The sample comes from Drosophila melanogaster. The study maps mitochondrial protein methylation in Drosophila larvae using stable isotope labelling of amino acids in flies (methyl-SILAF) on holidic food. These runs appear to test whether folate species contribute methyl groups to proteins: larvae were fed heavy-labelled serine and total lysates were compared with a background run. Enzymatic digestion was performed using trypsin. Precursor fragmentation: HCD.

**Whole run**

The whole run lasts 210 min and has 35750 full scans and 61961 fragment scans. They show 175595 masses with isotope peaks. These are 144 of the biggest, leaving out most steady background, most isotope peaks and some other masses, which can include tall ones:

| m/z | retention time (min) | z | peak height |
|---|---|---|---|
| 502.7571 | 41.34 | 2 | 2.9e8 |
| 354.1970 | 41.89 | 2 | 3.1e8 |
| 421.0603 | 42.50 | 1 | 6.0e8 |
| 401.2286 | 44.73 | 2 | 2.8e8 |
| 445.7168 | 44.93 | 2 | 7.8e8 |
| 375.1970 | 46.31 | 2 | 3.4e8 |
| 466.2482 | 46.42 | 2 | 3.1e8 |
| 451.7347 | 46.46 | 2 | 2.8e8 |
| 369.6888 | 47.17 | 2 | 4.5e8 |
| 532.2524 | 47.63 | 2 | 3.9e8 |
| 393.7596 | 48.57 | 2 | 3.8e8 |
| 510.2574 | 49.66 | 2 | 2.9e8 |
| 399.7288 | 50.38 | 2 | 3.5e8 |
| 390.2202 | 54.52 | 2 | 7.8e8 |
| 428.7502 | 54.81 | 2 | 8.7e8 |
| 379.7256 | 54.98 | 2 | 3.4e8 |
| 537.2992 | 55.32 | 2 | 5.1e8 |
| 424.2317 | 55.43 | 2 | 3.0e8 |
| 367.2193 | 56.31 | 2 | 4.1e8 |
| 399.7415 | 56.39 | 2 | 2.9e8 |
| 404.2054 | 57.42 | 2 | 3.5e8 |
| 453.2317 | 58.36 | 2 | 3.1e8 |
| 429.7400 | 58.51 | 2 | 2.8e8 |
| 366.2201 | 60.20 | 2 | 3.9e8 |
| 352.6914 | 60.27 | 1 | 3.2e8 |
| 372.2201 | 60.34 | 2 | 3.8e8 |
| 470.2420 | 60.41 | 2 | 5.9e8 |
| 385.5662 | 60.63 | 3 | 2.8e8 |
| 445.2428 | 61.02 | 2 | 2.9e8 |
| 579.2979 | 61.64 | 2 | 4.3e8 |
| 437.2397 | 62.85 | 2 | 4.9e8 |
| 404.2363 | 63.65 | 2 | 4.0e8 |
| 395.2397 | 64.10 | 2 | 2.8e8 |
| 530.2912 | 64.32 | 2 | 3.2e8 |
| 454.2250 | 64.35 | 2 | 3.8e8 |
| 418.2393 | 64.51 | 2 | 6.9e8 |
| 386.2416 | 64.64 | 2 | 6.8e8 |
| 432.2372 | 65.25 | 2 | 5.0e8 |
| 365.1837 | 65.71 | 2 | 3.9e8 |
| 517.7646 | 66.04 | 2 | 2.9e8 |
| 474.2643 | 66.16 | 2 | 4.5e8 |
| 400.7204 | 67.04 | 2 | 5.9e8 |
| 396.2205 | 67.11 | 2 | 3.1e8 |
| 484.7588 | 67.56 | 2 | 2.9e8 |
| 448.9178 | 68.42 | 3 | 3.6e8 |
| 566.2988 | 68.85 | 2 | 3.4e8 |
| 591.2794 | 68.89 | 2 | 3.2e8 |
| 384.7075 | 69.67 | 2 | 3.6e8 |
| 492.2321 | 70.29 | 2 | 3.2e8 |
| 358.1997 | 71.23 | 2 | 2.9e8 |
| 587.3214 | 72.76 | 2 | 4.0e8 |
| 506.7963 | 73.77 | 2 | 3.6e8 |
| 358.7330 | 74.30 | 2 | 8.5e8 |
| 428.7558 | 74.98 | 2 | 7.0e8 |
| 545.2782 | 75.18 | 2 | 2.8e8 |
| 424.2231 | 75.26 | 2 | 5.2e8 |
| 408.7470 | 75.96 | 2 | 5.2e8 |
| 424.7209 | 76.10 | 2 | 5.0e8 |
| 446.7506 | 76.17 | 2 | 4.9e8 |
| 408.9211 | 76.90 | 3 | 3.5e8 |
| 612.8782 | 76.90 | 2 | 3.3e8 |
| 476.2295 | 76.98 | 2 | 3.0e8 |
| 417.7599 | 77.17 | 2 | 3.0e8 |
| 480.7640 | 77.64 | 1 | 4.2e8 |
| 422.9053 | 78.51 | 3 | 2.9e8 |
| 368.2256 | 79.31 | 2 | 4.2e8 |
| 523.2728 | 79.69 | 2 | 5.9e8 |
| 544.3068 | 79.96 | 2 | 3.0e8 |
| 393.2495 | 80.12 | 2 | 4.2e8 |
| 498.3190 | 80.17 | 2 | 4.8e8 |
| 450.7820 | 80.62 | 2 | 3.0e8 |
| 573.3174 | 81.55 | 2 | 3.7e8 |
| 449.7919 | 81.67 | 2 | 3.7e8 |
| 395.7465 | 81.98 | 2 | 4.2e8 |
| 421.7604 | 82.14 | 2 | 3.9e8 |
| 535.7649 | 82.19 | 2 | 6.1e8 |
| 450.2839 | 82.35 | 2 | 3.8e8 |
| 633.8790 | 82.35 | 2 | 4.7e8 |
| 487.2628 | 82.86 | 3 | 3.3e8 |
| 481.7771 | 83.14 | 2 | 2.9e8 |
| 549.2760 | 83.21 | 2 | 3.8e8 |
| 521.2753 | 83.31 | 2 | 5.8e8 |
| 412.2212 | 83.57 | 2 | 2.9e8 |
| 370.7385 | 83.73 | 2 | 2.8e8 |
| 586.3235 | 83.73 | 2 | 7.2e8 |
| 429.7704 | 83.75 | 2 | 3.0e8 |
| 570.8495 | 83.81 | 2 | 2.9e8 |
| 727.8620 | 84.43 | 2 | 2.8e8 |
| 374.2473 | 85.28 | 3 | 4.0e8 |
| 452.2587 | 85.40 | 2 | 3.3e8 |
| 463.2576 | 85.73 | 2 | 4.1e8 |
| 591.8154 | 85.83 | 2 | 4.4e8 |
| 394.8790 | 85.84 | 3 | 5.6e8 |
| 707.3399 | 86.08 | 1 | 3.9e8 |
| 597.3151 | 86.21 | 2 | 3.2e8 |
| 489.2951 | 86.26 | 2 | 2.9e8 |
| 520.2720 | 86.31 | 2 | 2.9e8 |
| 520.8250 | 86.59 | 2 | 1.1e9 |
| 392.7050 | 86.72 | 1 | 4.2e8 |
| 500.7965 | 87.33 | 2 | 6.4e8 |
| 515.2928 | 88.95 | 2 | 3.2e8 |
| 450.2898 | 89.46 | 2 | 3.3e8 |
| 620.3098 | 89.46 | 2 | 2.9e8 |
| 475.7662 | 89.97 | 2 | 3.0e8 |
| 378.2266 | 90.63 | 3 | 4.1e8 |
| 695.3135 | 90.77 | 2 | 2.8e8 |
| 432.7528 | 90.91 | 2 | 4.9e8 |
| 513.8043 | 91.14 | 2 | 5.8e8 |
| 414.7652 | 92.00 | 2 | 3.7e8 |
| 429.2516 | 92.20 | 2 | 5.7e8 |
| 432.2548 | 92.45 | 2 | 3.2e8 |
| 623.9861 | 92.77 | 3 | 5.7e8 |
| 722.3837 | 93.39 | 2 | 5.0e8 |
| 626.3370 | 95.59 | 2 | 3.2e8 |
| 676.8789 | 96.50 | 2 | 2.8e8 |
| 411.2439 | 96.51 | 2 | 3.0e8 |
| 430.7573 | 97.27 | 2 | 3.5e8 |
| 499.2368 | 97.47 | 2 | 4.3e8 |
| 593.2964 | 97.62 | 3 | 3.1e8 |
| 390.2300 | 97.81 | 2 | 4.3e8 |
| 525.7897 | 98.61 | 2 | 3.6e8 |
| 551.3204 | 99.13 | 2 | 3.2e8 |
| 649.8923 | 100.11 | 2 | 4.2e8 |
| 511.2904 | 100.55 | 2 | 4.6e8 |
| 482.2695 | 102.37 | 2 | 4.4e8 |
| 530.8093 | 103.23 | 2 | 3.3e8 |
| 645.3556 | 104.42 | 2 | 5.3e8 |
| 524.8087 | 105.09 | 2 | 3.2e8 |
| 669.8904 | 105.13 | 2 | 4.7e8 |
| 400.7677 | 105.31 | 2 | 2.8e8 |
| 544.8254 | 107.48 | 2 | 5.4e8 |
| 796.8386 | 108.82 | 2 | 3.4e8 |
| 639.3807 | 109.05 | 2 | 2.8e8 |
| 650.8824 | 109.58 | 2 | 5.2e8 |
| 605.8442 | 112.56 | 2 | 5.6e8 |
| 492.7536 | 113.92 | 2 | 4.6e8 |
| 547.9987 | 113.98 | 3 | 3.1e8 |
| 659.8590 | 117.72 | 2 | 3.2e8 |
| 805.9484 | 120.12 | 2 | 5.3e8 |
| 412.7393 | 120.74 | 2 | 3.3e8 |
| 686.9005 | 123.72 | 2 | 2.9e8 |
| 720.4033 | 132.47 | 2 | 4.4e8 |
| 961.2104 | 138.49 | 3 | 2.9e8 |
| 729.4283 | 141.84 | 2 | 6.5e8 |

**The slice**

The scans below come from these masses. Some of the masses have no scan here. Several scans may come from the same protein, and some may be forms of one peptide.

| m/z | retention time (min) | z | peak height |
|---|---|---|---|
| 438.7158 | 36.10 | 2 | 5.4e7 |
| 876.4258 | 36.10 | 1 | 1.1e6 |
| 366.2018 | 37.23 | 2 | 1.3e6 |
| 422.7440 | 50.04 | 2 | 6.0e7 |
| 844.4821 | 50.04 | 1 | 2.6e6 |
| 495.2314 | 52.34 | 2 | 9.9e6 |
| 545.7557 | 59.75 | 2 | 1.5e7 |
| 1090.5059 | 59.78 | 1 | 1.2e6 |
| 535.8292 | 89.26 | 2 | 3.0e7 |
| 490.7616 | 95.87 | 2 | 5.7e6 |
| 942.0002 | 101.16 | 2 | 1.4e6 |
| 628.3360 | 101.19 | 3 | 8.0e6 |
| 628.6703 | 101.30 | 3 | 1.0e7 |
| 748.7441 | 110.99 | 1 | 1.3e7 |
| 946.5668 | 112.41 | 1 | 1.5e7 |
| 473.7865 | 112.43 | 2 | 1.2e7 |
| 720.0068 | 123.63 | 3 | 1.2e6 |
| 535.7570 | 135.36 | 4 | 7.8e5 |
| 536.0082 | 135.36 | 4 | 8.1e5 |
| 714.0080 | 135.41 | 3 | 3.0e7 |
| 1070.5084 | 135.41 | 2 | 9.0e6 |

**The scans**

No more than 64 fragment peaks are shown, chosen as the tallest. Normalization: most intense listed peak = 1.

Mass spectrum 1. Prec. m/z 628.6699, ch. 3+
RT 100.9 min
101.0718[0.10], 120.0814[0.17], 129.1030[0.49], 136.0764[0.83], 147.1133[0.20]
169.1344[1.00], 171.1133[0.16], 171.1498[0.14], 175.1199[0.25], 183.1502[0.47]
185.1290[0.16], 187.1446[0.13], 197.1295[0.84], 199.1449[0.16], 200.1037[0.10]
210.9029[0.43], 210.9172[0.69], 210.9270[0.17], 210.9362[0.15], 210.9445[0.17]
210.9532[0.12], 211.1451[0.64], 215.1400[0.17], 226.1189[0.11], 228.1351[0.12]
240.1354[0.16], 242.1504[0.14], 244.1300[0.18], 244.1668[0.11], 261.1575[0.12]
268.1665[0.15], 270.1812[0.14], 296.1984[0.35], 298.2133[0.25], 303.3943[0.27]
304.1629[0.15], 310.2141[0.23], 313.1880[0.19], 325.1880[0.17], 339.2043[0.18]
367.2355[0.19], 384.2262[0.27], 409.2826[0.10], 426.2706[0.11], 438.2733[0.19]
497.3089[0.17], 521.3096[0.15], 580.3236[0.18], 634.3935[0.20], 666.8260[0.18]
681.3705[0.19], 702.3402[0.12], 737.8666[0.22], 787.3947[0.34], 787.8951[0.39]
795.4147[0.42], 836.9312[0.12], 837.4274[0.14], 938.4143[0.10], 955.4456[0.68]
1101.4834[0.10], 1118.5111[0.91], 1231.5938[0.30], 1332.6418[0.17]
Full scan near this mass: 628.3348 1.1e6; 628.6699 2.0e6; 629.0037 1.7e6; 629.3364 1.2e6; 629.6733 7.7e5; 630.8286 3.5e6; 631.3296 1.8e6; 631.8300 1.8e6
Peak identities:
129.1030  y1-H2O+
136.0764  imm(Y)
147.1133  y1+
169.1344  int PV-CO
171.1133  int VA
171.1498  int VV-CO
183.1502  a2+
187.1446  int TI-CO
197.1295  int PV
199.1449  int VV
211.1451  b2+
215.1400  int TI
242.1504  int VAA
244.1300  y3-NH3+
261.1575  y3+
270.1812  int VVA
296.1984  int PVV
310.2141  b3+
367.2355  int PVVA
409.2826  b4+
438.2733  int PVVAA
580.3236  y5+
634.3935  b7-H2O+
666.8260  y11++
681.3705  y6+
702.3402  y12++
737.8666  y13++
787.3947  y14++
787.8951  y14++ isotope
795.4147  y7+
836.9312  y15++
837.4274  y15++ isotope
938.4143  y8-NH3+
955.4456  y8+
1101.4834  y9-NH3+
1118.5111  y9+
1231.5938  y10+
1332.6418  y11+
Peptide call: LPVVAATIYC[Carbamidomethyl]NTYRGGK via the M+1 peak
Confidence: 0.99
From: Probable citrate synthase, mitochondrial (Cs1, Q9W401)

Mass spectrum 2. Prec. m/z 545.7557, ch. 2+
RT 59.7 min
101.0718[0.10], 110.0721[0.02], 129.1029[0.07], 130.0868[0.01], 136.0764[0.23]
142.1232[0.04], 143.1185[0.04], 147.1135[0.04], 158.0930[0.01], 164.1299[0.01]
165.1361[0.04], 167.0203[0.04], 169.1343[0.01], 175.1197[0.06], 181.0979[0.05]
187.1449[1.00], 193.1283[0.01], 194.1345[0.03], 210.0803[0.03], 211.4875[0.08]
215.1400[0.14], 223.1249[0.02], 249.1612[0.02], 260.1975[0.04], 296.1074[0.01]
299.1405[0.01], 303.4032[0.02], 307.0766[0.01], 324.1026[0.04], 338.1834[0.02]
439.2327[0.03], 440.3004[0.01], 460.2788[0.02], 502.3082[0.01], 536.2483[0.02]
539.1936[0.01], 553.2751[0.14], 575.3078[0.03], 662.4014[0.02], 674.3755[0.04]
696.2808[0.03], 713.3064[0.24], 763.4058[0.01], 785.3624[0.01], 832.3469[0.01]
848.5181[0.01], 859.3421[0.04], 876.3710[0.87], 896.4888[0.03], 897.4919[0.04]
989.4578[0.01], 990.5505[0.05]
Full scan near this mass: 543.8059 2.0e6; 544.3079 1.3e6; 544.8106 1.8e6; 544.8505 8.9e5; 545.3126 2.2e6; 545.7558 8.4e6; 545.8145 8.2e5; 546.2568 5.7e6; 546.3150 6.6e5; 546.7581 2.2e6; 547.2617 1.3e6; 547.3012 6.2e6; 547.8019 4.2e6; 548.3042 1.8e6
Peak identities:
136.0764  imm(Y)
158.0930  y1-NH3+
175.1197  y1+
187.1449  a2+
215.1400  b2+
296.1074  int YC[Carbamidomethyl]-CO
324.1026  int YC[Carbamidomethyl]
338.1834  y2+
439.2327  y3+
536.2483  y4-NH3+
539.1936  int YC[Carbamidomethyl]NT
553.2751  y4+
696.2808  y5-NH3+
713.3064  y5+
859.3421  y6-NH3+
876.3710  y6+
989.4578  y7+
Peptide call: TIYC[Carbamidomethyl]NTYR
Confidence: 0.99
From: Probable citrate synthase, mitochondrial (Cs1, Q9W401)

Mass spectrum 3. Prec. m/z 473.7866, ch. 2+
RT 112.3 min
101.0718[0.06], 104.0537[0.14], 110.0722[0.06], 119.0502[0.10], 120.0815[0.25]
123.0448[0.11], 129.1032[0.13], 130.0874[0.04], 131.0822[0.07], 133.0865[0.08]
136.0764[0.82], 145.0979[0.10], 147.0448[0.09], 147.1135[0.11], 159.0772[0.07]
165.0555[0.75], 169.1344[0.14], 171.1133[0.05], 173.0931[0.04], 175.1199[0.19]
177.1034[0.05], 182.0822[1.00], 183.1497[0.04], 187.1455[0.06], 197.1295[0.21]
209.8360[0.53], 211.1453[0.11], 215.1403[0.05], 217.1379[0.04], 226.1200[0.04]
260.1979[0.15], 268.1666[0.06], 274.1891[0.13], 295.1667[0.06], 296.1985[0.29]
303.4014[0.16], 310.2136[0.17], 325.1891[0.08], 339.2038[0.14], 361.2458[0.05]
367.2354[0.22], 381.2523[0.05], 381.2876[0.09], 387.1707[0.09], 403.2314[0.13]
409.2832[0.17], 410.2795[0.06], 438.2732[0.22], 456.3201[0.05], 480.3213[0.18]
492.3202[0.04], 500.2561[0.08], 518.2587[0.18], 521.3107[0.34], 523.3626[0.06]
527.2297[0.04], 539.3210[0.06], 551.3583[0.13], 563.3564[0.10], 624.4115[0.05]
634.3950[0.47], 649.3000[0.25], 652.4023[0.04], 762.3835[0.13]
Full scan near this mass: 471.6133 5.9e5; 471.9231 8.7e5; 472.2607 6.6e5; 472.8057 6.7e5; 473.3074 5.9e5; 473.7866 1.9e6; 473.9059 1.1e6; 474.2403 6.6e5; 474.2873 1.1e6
Peak identities:
136.0764  imm(Y)
182.0822  y1+
183.1497  a2+
211.1453  b2+
295.1667  y2+
296.1985  int PVV
310.2136  b3+
367.2354  int PVVA
381.2876  a4+
409.2832  b4+
438.2732  int PVVAA
480.3213  b5+
523.3626  a6+
539.3210  int PVVAAT
551.3583  b6+
624.4115  a7+
634.3950  b7-H2O+
652.4023  b7+
Peptide call: LPVVAATIY
Confidence: 0.99
From: Probable citrate synthase, mitochondrial (Cs1, Q9W401)

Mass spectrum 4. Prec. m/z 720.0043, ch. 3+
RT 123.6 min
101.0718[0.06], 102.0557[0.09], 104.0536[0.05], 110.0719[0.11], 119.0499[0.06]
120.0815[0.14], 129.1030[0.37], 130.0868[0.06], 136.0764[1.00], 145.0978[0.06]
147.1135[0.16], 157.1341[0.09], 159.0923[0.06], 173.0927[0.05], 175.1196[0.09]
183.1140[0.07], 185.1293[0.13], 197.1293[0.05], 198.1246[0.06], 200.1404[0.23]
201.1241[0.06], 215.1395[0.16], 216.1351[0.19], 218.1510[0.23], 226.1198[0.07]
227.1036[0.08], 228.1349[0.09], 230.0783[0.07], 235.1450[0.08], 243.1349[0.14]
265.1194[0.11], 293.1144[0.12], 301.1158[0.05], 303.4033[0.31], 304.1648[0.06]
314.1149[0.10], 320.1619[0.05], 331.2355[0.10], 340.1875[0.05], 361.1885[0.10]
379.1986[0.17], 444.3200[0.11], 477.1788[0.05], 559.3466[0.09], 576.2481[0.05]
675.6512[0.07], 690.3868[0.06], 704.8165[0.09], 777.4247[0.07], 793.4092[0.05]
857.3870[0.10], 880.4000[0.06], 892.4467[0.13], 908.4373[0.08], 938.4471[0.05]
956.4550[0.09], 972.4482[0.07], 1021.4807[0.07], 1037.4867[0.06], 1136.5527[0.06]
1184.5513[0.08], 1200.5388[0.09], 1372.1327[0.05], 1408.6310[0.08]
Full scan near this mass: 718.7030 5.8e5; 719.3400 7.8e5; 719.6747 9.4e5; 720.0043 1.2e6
Peak identities:
102.0557  imm(E)
104.0536  imm(M)
129.1030  y1-H2O+
130.0868  y1-NH3+
136.0764  imm(Y)
147.1135  y1+
157.1341  int IA-CO
159.0923  imm(W)
185.1293  int IA
198.1246  b2-H2O+
200.1404  y2-H2O+
201.1241  y2-NH3+
216.1351  b2+
218.1510  y2+
265.1194  int EY-CO
293.1144  int EY
331.2355  y3+
361.1885  b3-H2O+
379.1986  b3+
444.3200  y4+
559.3466  y5+
793.4092  y7+
857.3870  b6+
880.4000  y14-H2O++
908.4373  y8+
938.4471  b7-H2O+
956.4550  b7+
1037.4867  y9+
1136.5527  y10-CH4SO+
Peptide call: SKYWEYVYEDSM[Oxidation]DLIAK via the M+2 peak
Confidence: 0.85
Could also be: SKYW[Oxidation]EYVYEDSMDLIAK via the M+2 peak [0.15]
Same sequence; the site is what is uncertain.
From: Probable citrate synthase, mitochondrial (Cs1, Q9W401)

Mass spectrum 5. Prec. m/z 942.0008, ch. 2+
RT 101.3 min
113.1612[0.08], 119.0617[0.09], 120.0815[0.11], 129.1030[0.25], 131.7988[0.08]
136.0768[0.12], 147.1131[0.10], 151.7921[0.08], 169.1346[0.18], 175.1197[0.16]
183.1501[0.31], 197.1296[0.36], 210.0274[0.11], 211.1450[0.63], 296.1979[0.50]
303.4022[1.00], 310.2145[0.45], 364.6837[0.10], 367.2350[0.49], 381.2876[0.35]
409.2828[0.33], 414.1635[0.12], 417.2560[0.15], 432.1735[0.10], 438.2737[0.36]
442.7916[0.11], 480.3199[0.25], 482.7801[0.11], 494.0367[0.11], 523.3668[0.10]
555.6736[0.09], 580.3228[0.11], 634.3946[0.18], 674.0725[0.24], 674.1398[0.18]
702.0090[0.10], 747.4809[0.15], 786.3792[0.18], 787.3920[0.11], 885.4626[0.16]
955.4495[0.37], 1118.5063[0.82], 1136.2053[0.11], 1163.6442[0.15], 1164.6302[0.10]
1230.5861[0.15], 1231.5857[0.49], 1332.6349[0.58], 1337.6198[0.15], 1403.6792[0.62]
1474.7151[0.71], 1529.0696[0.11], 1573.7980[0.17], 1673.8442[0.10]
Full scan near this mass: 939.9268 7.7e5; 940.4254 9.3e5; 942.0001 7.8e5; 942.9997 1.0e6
Against scan 3, this peptide measures about 936.43 Da heavier. Shared peaks include that scan's b2+, b3+, b4+ and b5+. Shifted by that mass: scan 3's y1+ to 1118.5063 (y9+ here), y2+ to 1231.5857 (y10+ here).
Peak identities:
129.1030  y1-H2O+
136.0768  imm(Y)
147.1131  y1+
169.1346  int PV-CO
183.1501  a2+
197.1296  int PV
211.1450  b2+
296.1979  int PVV
310.2145  b3+
367.2350  int PVVA
381.2876  a4+
409.2828  b4+
417.2560  y4+
438.2737  int PVVAA
480.3199  b5+
580.3228  y5+
634.3946  b7-H2O+
747.4809  b8-H2O+
787.3920  y14++
885.4626  y16++
955.4495  y8+
1118.5063  y9+
1231.5857  y10+
1332.6349  y11+
1403.6792  y12+
1474.7151  y13+
1573.7980  y14+
Peptide call: LPVVAATIYC[Carbamidomethyl]NTYRGGK
Confidence: 0.99
From: Probable citrate synthase, mitochondrial (Cs1, Q9W401)

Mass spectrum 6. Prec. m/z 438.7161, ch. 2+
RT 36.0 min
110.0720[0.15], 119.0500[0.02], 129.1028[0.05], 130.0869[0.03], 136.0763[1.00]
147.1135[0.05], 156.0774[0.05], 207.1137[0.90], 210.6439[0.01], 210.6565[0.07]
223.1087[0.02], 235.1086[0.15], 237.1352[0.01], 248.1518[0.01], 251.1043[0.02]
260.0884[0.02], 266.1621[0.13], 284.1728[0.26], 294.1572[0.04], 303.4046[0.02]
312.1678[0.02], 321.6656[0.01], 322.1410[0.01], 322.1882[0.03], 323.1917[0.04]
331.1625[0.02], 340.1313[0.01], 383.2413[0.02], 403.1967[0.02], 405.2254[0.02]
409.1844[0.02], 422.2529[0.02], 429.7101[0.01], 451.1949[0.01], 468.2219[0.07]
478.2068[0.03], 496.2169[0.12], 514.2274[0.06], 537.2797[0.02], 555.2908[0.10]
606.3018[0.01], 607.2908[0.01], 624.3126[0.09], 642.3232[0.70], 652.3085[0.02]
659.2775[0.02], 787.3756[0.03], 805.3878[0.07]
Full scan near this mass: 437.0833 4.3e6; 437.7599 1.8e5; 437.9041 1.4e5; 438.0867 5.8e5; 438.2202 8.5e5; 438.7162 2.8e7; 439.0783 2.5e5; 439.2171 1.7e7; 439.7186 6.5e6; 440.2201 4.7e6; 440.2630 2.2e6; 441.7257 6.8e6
Peak identities:
110.0720  imm(H)
129.1028  y1-H2O+
130.0869  y1-NH3+
136.0763  imm(Y)
147.1135  y1+
207.1137  a2+
223.1087  int YS-CO
235.1086  b2+
237.1352  int VH
251.1043  int YS
260.0884  int SDG
266.1621  y2-H2O+
284.1728  y2+
294.1572  int GVH
321.6656  y6++
322.1410  b3+
383.2413  y3+
403.1967  y7++
409.1844  int DGVH
422.2529  y4-H2O+
429.7101  parent-H2O++
537.2797  y5-H2O+
555.2908  y5+
624.3126  y6-H2O+
642.3232  y6+
787.3756  y7-H2O+
805.3878  y7+
Peptide call: AYSDGVHK
Confidence: 0.99
From: Probable citrate synthase, mitochondrial (Cs1, Q9W401)

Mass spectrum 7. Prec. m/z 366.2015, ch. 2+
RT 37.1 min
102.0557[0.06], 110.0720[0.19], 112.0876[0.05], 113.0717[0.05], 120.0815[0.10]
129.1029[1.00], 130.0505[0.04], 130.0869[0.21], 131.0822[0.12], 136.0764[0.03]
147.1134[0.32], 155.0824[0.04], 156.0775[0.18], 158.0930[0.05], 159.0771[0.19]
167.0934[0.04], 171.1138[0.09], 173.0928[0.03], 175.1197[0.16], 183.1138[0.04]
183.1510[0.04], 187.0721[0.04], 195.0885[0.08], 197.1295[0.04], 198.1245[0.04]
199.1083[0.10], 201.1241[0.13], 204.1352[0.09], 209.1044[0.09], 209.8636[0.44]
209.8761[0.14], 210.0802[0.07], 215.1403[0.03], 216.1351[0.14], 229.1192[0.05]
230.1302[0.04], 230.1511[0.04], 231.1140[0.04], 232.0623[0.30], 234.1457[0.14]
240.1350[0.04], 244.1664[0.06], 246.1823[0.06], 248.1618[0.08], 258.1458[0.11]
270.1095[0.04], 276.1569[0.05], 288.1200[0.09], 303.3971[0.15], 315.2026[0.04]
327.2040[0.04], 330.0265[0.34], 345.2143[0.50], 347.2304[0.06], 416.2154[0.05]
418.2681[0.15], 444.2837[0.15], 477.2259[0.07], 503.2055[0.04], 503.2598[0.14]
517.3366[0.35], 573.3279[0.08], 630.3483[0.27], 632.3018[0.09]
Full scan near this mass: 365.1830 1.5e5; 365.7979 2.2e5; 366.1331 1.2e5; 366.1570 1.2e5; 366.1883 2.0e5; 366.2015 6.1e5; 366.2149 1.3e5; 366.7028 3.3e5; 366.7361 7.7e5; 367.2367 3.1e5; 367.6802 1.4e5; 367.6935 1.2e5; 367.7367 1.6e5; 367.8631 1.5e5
Peak identities:
102.0557  imm(E)
129.1029  y1-H2O+
130.0869  y1-NH3+
131.0822  a2+
147.1134  y1+
159.0771  b2+
230.1511  y2-H2O+
248.1618  y2+
270.1095  b3-H2O+
288.1200  b3+
327.2040  y3-H2O+
345.2143  y3+
444.2837  y4+
573.3279  y5+
630.3483  y6+
Peptide call: TGEVPTK
Confidence: 0.99
From: Probable citrate synthase, mitochondrial (Cs1, Q9W401)

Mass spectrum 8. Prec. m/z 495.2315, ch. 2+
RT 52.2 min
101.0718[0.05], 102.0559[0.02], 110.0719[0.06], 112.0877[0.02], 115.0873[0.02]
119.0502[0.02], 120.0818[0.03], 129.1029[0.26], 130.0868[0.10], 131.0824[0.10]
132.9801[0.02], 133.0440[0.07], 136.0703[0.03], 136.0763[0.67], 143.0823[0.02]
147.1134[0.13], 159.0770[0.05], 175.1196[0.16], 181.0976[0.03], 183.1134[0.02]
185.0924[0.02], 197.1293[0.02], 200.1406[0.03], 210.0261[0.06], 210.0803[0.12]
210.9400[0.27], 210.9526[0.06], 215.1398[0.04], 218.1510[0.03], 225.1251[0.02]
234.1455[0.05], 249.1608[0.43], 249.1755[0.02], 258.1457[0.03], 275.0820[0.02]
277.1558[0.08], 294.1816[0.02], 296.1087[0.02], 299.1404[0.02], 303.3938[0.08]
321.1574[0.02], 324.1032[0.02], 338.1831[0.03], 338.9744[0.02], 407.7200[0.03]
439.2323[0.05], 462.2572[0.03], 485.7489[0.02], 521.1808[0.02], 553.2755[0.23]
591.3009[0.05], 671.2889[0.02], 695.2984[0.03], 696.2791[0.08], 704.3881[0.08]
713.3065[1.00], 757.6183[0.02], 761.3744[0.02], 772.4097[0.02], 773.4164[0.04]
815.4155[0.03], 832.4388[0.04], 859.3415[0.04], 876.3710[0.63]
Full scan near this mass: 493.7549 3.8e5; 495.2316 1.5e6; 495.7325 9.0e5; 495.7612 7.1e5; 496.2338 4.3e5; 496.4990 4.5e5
Against scan 2, this peptide measures about 101.05 Da lighter. The peaks in common include scan 2's y1+, y2+, y3+, y4+, y5+ and y6+.
Peak identities:
112.0877  imm(R-NH3)
133.0440  imm(C(cam))
136.0763  imm(Y)
175.1196  y1+
249.1608  a2+
275.0820  int C[Carbamidomethyl]N
277.1558  b2+
296.1087  int YC[Carbamidomethyl]-CO
321.1574  y2-NH3+
324.1032  int YC[Carbamidomethyl]
338.1831  y2+
439.2323  y3+
553.2755  y4+
695.2984  y5-H2O+
696.2791  y5-NH3+
713.3065  y5+
859.3415  y6-NH3+
876.3710  y6+
Peptide call: IYC[Carbamidomethyl]NTYR
Confidence: 0.99
From: Probable citrate synthase, mitochondrial (Cs1, Q9W401)

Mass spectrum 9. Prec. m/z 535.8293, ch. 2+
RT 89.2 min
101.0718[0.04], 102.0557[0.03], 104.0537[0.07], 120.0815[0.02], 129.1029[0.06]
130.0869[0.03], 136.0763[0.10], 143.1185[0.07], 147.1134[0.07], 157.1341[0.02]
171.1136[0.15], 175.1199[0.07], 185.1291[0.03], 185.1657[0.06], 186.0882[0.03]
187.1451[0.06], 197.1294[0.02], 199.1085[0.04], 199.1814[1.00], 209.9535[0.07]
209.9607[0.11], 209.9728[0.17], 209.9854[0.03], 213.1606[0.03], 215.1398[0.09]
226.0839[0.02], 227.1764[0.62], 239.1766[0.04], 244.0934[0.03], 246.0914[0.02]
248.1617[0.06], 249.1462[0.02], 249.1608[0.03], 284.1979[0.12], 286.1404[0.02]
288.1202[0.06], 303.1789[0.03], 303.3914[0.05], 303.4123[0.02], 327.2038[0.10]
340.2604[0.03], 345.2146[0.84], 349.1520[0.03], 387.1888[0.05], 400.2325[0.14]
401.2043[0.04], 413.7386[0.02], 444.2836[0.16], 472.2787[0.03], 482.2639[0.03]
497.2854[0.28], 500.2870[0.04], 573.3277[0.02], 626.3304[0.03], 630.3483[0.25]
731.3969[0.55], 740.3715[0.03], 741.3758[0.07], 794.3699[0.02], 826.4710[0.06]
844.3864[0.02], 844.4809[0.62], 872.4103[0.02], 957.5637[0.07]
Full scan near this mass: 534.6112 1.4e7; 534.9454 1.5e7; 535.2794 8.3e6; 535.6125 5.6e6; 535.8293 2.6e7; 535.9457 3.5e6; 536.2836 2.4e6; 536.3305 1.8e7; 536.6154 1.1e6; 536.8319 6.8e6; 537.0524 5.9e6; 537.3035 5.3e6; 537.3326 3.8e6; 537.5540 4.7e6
Compared with scan 7, the neutral mass is about 339.26 Da heavier. Shared peaks include scan 7's y1+, y2+, y3+, y4+, y5+ and y6+.
Peak identities:
102.0557  imm(E)
129.1029  y1-H2O+
130.0869  y1-NH3+
147.1134  y1+
171.1136  int PT-CO
187.1451  int LT-CO
197.1294  int VP
199.1085  int PT
199.1814  a2+
215.1398  int LT
227.1764  b2+
248.1617  y2+
286.1404  int GEV
288.1202  int TGE
327.2038  y3-H2O+
340.2604  b3+
345.2146  y3+
387.1888  int TGEV
401.2043  int LTGE
413.7386  y8-H2O++
444.2836  y4+
573.3277  y5+
630.3483  y6+
731.3969  y7+
826.4710  y8-H2O+
844.4809  y8+
957.5637  y9+
Peptide call: LLLTGEVPTK
Confidence: 0.99
From: Probable citrate synthase, mitochondrial (Cs1, Q9W401)

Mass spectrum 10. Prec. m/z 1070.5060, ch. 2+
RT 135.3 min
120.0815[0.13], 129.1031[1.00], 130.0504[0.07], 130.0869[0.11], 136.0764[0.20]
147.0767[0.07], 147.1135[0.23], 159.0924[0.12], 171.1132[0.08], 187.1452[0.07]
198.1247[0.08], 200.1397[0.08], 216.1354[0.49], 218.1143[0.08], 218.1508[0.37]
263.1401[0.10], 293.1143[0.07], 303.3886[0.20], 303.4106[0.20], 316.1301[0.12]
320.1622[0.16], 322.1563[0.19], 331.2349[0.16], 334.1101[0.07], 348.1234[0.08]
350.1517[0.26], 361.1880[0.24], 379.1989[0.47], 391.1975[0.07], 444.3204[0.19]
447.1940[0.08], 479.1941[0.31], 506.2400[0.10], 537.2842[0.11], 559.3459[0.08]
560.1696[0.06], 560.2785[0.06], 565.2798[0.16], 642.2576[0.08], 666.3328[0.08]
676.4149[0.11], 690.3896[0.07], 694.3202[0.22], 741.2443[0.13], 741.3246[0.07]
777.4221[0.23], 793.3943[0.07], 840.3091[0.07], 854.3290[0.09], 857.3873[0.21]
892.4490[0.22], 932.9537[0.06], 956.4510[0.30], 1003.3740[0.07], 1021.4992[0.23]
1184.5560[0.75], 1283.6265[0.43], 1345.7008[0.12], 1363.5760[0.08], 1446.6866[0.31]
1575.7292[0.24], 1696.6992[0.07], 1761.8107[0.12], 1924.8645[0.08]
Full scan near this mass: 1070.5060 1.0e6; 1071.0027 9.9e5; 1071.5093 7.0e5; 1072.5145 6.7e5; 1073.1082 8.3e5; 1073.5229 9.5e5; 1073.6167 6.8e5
Peak identities:
129.1031  y1-H2O+
130.0869  y1-NH3+
136.0764  imm(Y)
147.1135  y1+
159.0924  imm(W)
198.1247  b2-H2O+
200.1397  y2-H2O+
216.1354  b2+
218.1508  y2+
263.1401  int YV
293.1143  int EY
316.1301  int WE
322.1563  int YW-CO
331.2349  y3+
334.1101  int DSM
350.1517  int YW
361.1880  b3-H2O+
379.1989  b3+
444.3204  y4+
447.1940  int SMDL
479.1941  int YWE
537.2842  a4+
559.3459  y5+
565.2798  b4+
642.2576  int YWEY
690.3896  y6+
694.3202  b5+
777.4221  y7+
857.3873  b6+
892.4490  y8+
956.4510  b7+
1021.4992  y9+
1184.5560  y10+
1283.6265  y11+
1446.6866  y12+
1575.7292  y13+
1696.6992  b13+
1761.8107  y14+
1924.8645  y15+
Peptide call: SKYWEYVYEDSMDLIAK
Confidence: 0.99
From: Probable citrate synthase, mitochondrial (Cs1, Q9W401)

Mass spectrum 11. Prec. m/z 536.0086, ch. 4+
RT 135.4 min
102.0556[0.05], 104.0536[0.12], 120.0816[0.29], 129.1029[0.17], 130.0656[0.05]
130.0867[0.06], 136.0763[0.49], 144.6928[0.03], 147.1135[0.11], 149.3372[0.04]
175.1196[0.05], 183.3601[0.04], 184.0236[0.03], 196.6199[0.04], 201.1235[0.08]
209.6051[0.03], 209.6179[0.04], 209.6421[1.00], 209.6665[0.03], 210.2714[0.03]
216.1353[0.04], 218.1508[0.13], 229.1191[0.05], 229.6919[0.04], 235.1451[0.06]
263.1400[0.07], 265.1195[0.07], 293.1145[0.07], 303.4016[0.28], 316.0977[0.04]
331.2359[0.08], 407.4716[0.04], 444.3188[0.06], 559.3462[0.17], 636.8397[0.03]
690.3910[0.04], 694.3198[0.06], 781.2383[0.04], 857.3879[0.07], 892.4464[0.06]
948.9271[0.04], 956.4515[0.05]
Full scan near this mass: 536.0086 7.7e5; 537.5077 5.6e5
Peak identities:
102.0556  imm(E)
104.0536  imm(M)
129.1029  y1-H2O+
130.0867  y1-NH3+
136.0763  imm(Y)
147.1135  y1+
201.1235  y2-NH3+
216.1353  b2+
218.1508  y2+
331.2359  y3+
444.3188  y4+
559.3462  y5+
690.3910  y6+
694.3198  b5+
857.3879  b6+
892.4464  y8+
956.4515  b7+
Peptide call: SKYWEYVYEDSMDLIAK via the M+1 peak
Confidence: 0.99
From: Probable citrate synthase, mitochondrial (Cs1, Q9W401)

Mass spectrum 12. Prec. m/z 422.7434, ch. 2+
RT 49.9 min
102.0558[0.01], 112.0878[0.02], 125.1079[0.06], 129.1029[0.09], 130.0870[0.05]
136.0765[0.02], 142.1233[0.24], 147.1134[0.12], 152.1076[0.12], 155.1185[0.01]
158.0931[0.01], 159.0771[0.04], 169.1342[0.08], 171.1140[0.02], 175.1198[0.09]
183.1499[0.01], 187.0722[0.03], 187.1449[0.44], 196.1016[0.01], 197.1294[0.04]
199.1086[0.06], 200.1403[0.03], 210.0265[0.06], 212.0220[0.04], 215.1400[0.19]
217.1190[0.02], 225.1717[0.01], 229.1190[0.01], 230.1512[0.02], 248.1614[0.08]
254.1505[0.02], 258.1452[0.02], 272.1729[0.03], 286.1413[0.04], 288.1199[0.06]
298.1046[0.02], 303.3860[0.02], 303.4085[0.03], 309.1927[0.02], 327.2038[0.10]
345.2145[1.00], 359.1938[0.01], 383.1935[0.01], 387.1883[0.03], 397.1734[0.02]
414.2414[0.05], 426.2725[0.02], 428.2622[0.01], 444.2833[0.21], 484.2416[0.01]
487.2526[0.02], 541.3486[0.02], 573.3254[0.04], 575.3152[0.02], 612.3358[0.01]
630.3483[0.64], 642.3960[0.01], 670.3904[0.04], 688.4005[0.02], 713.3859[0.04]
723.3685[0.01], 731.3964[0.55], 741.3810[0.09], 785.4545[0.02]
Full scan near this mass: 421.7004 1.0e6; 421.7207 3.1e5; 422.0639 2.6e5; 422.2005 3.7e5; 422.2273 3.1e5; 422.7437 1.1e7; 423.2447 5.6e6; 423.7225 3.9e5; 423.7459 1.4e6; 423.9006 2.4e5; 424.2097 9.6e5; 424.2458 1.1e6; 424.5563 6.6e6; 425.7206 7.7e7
Compared with scan 7, this peptide measures about 113.08 Da heavier. Shared peaks include that scan's y1+, y2+, y3+, y4+, y5+ and y6+.
Peak identities:
102.0558  imm(E)
129.1029  y1-H2O+
130.0870  y1-NH3+
147.1134  y1+
159.0771  int TG
171.1140  int PT-CO
187.0722  int GE
187.1449  a2+
197.1294  b2-H2O+
199.1086  int PT
215.1400  b2+
229.1190  int EV
230.1512  y2-H2O+
248.1614  y2+
254.1505  b3-H2O+
286.1413  int GEV
288.1199  int TGE
327.2038  y3-H2O+
345.2145  y3+
383.1935  b4-H2O+
387.1883  int TGEV
426.2725  y4-H2O+
444.2833  y4+
573.3254  y5+
612.3358  y6-H2O+
630.3483  y6+
713.3859  y7-H2O+
731.3964  y7+
Peptide call: LTGEVPTK
Confidence: 0.99
From: Probable citrate synthase, mitochondrial (Cs1, Q9W401)

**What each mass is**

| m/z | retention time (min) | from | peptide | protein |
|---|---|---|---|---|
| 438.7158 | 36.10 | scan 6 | AYSDGVHK | Cs1 |
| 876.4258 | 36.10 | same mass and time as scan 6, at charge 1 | AYSDGVHK | Cs1 |
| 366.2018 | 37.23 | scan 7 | TGEVPTK | Cs1 |
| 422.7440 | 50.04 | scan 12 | LTGEVPTK | Cs1 |
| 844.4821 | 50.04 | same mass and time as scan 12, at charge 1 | LTGEVPTK | Cs1 |
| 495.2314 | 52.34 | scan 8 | IYC[Carbamidomethyl]NTYR | Cs1 |
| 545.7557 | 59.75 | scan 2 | TIYC[Carbamidomethyl]NTYR | Cs1 |
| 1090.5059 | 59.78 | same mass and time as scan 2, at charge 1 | TIYC[Carbamidomethyl]NTYR | Cs1 |
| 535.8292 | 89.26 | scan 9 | LLLTGEVPTK | Cs1 |
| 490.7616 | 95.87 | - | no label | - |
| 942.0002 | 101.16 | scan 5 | LPVVAATIYC[Carbamidomethyl]NTYRGGK | Cs1 |
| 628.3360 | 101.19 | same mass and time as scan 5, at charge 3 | LPVVAATIYC[Carbamidomethyl]NTYRGGK | Cs1 |
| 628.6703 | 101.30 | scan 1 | LPVVAATIYC[Carbamidomethyl]NTYRGGK via the M+1 peak | Cs1 |
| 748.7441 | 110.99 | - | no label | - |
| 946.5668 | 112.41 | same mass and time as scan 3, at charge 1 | LPVVAATIY | Cs1 |
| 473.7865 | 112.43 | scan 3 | LPVVAATIY | Cs1 |
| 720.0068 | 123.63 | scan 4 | SKYWEYVYEDSM[Oxidation]DLIAK via the M+2 peak (site uncertain) | Cs1 |
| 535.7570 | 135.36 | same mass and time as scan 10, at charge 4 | SKYWEYVYEDSMDLIAK | Cs1 |
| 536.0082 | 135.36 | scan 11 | SKYWEYVYEDSMDLIAK via the M+1 peak | Cs1 |
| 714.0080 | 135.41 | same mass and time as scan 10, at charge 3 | SKYWEYVYEDSMDLIAK | Cs1 |
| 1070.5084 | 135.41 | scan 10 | SKYWEYVYEDSMDLIAK | Cs1 |

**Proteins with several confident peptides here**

- Scans 1, 2, 3, 4, 5, 6, 7, 8, 9, 10, 11 and 12: 9 peptides of Probable citrate synthase, mitochondrial (Cs1, Q9W401). These scans cover residues 123-132 and 185-226 of its 464 residues.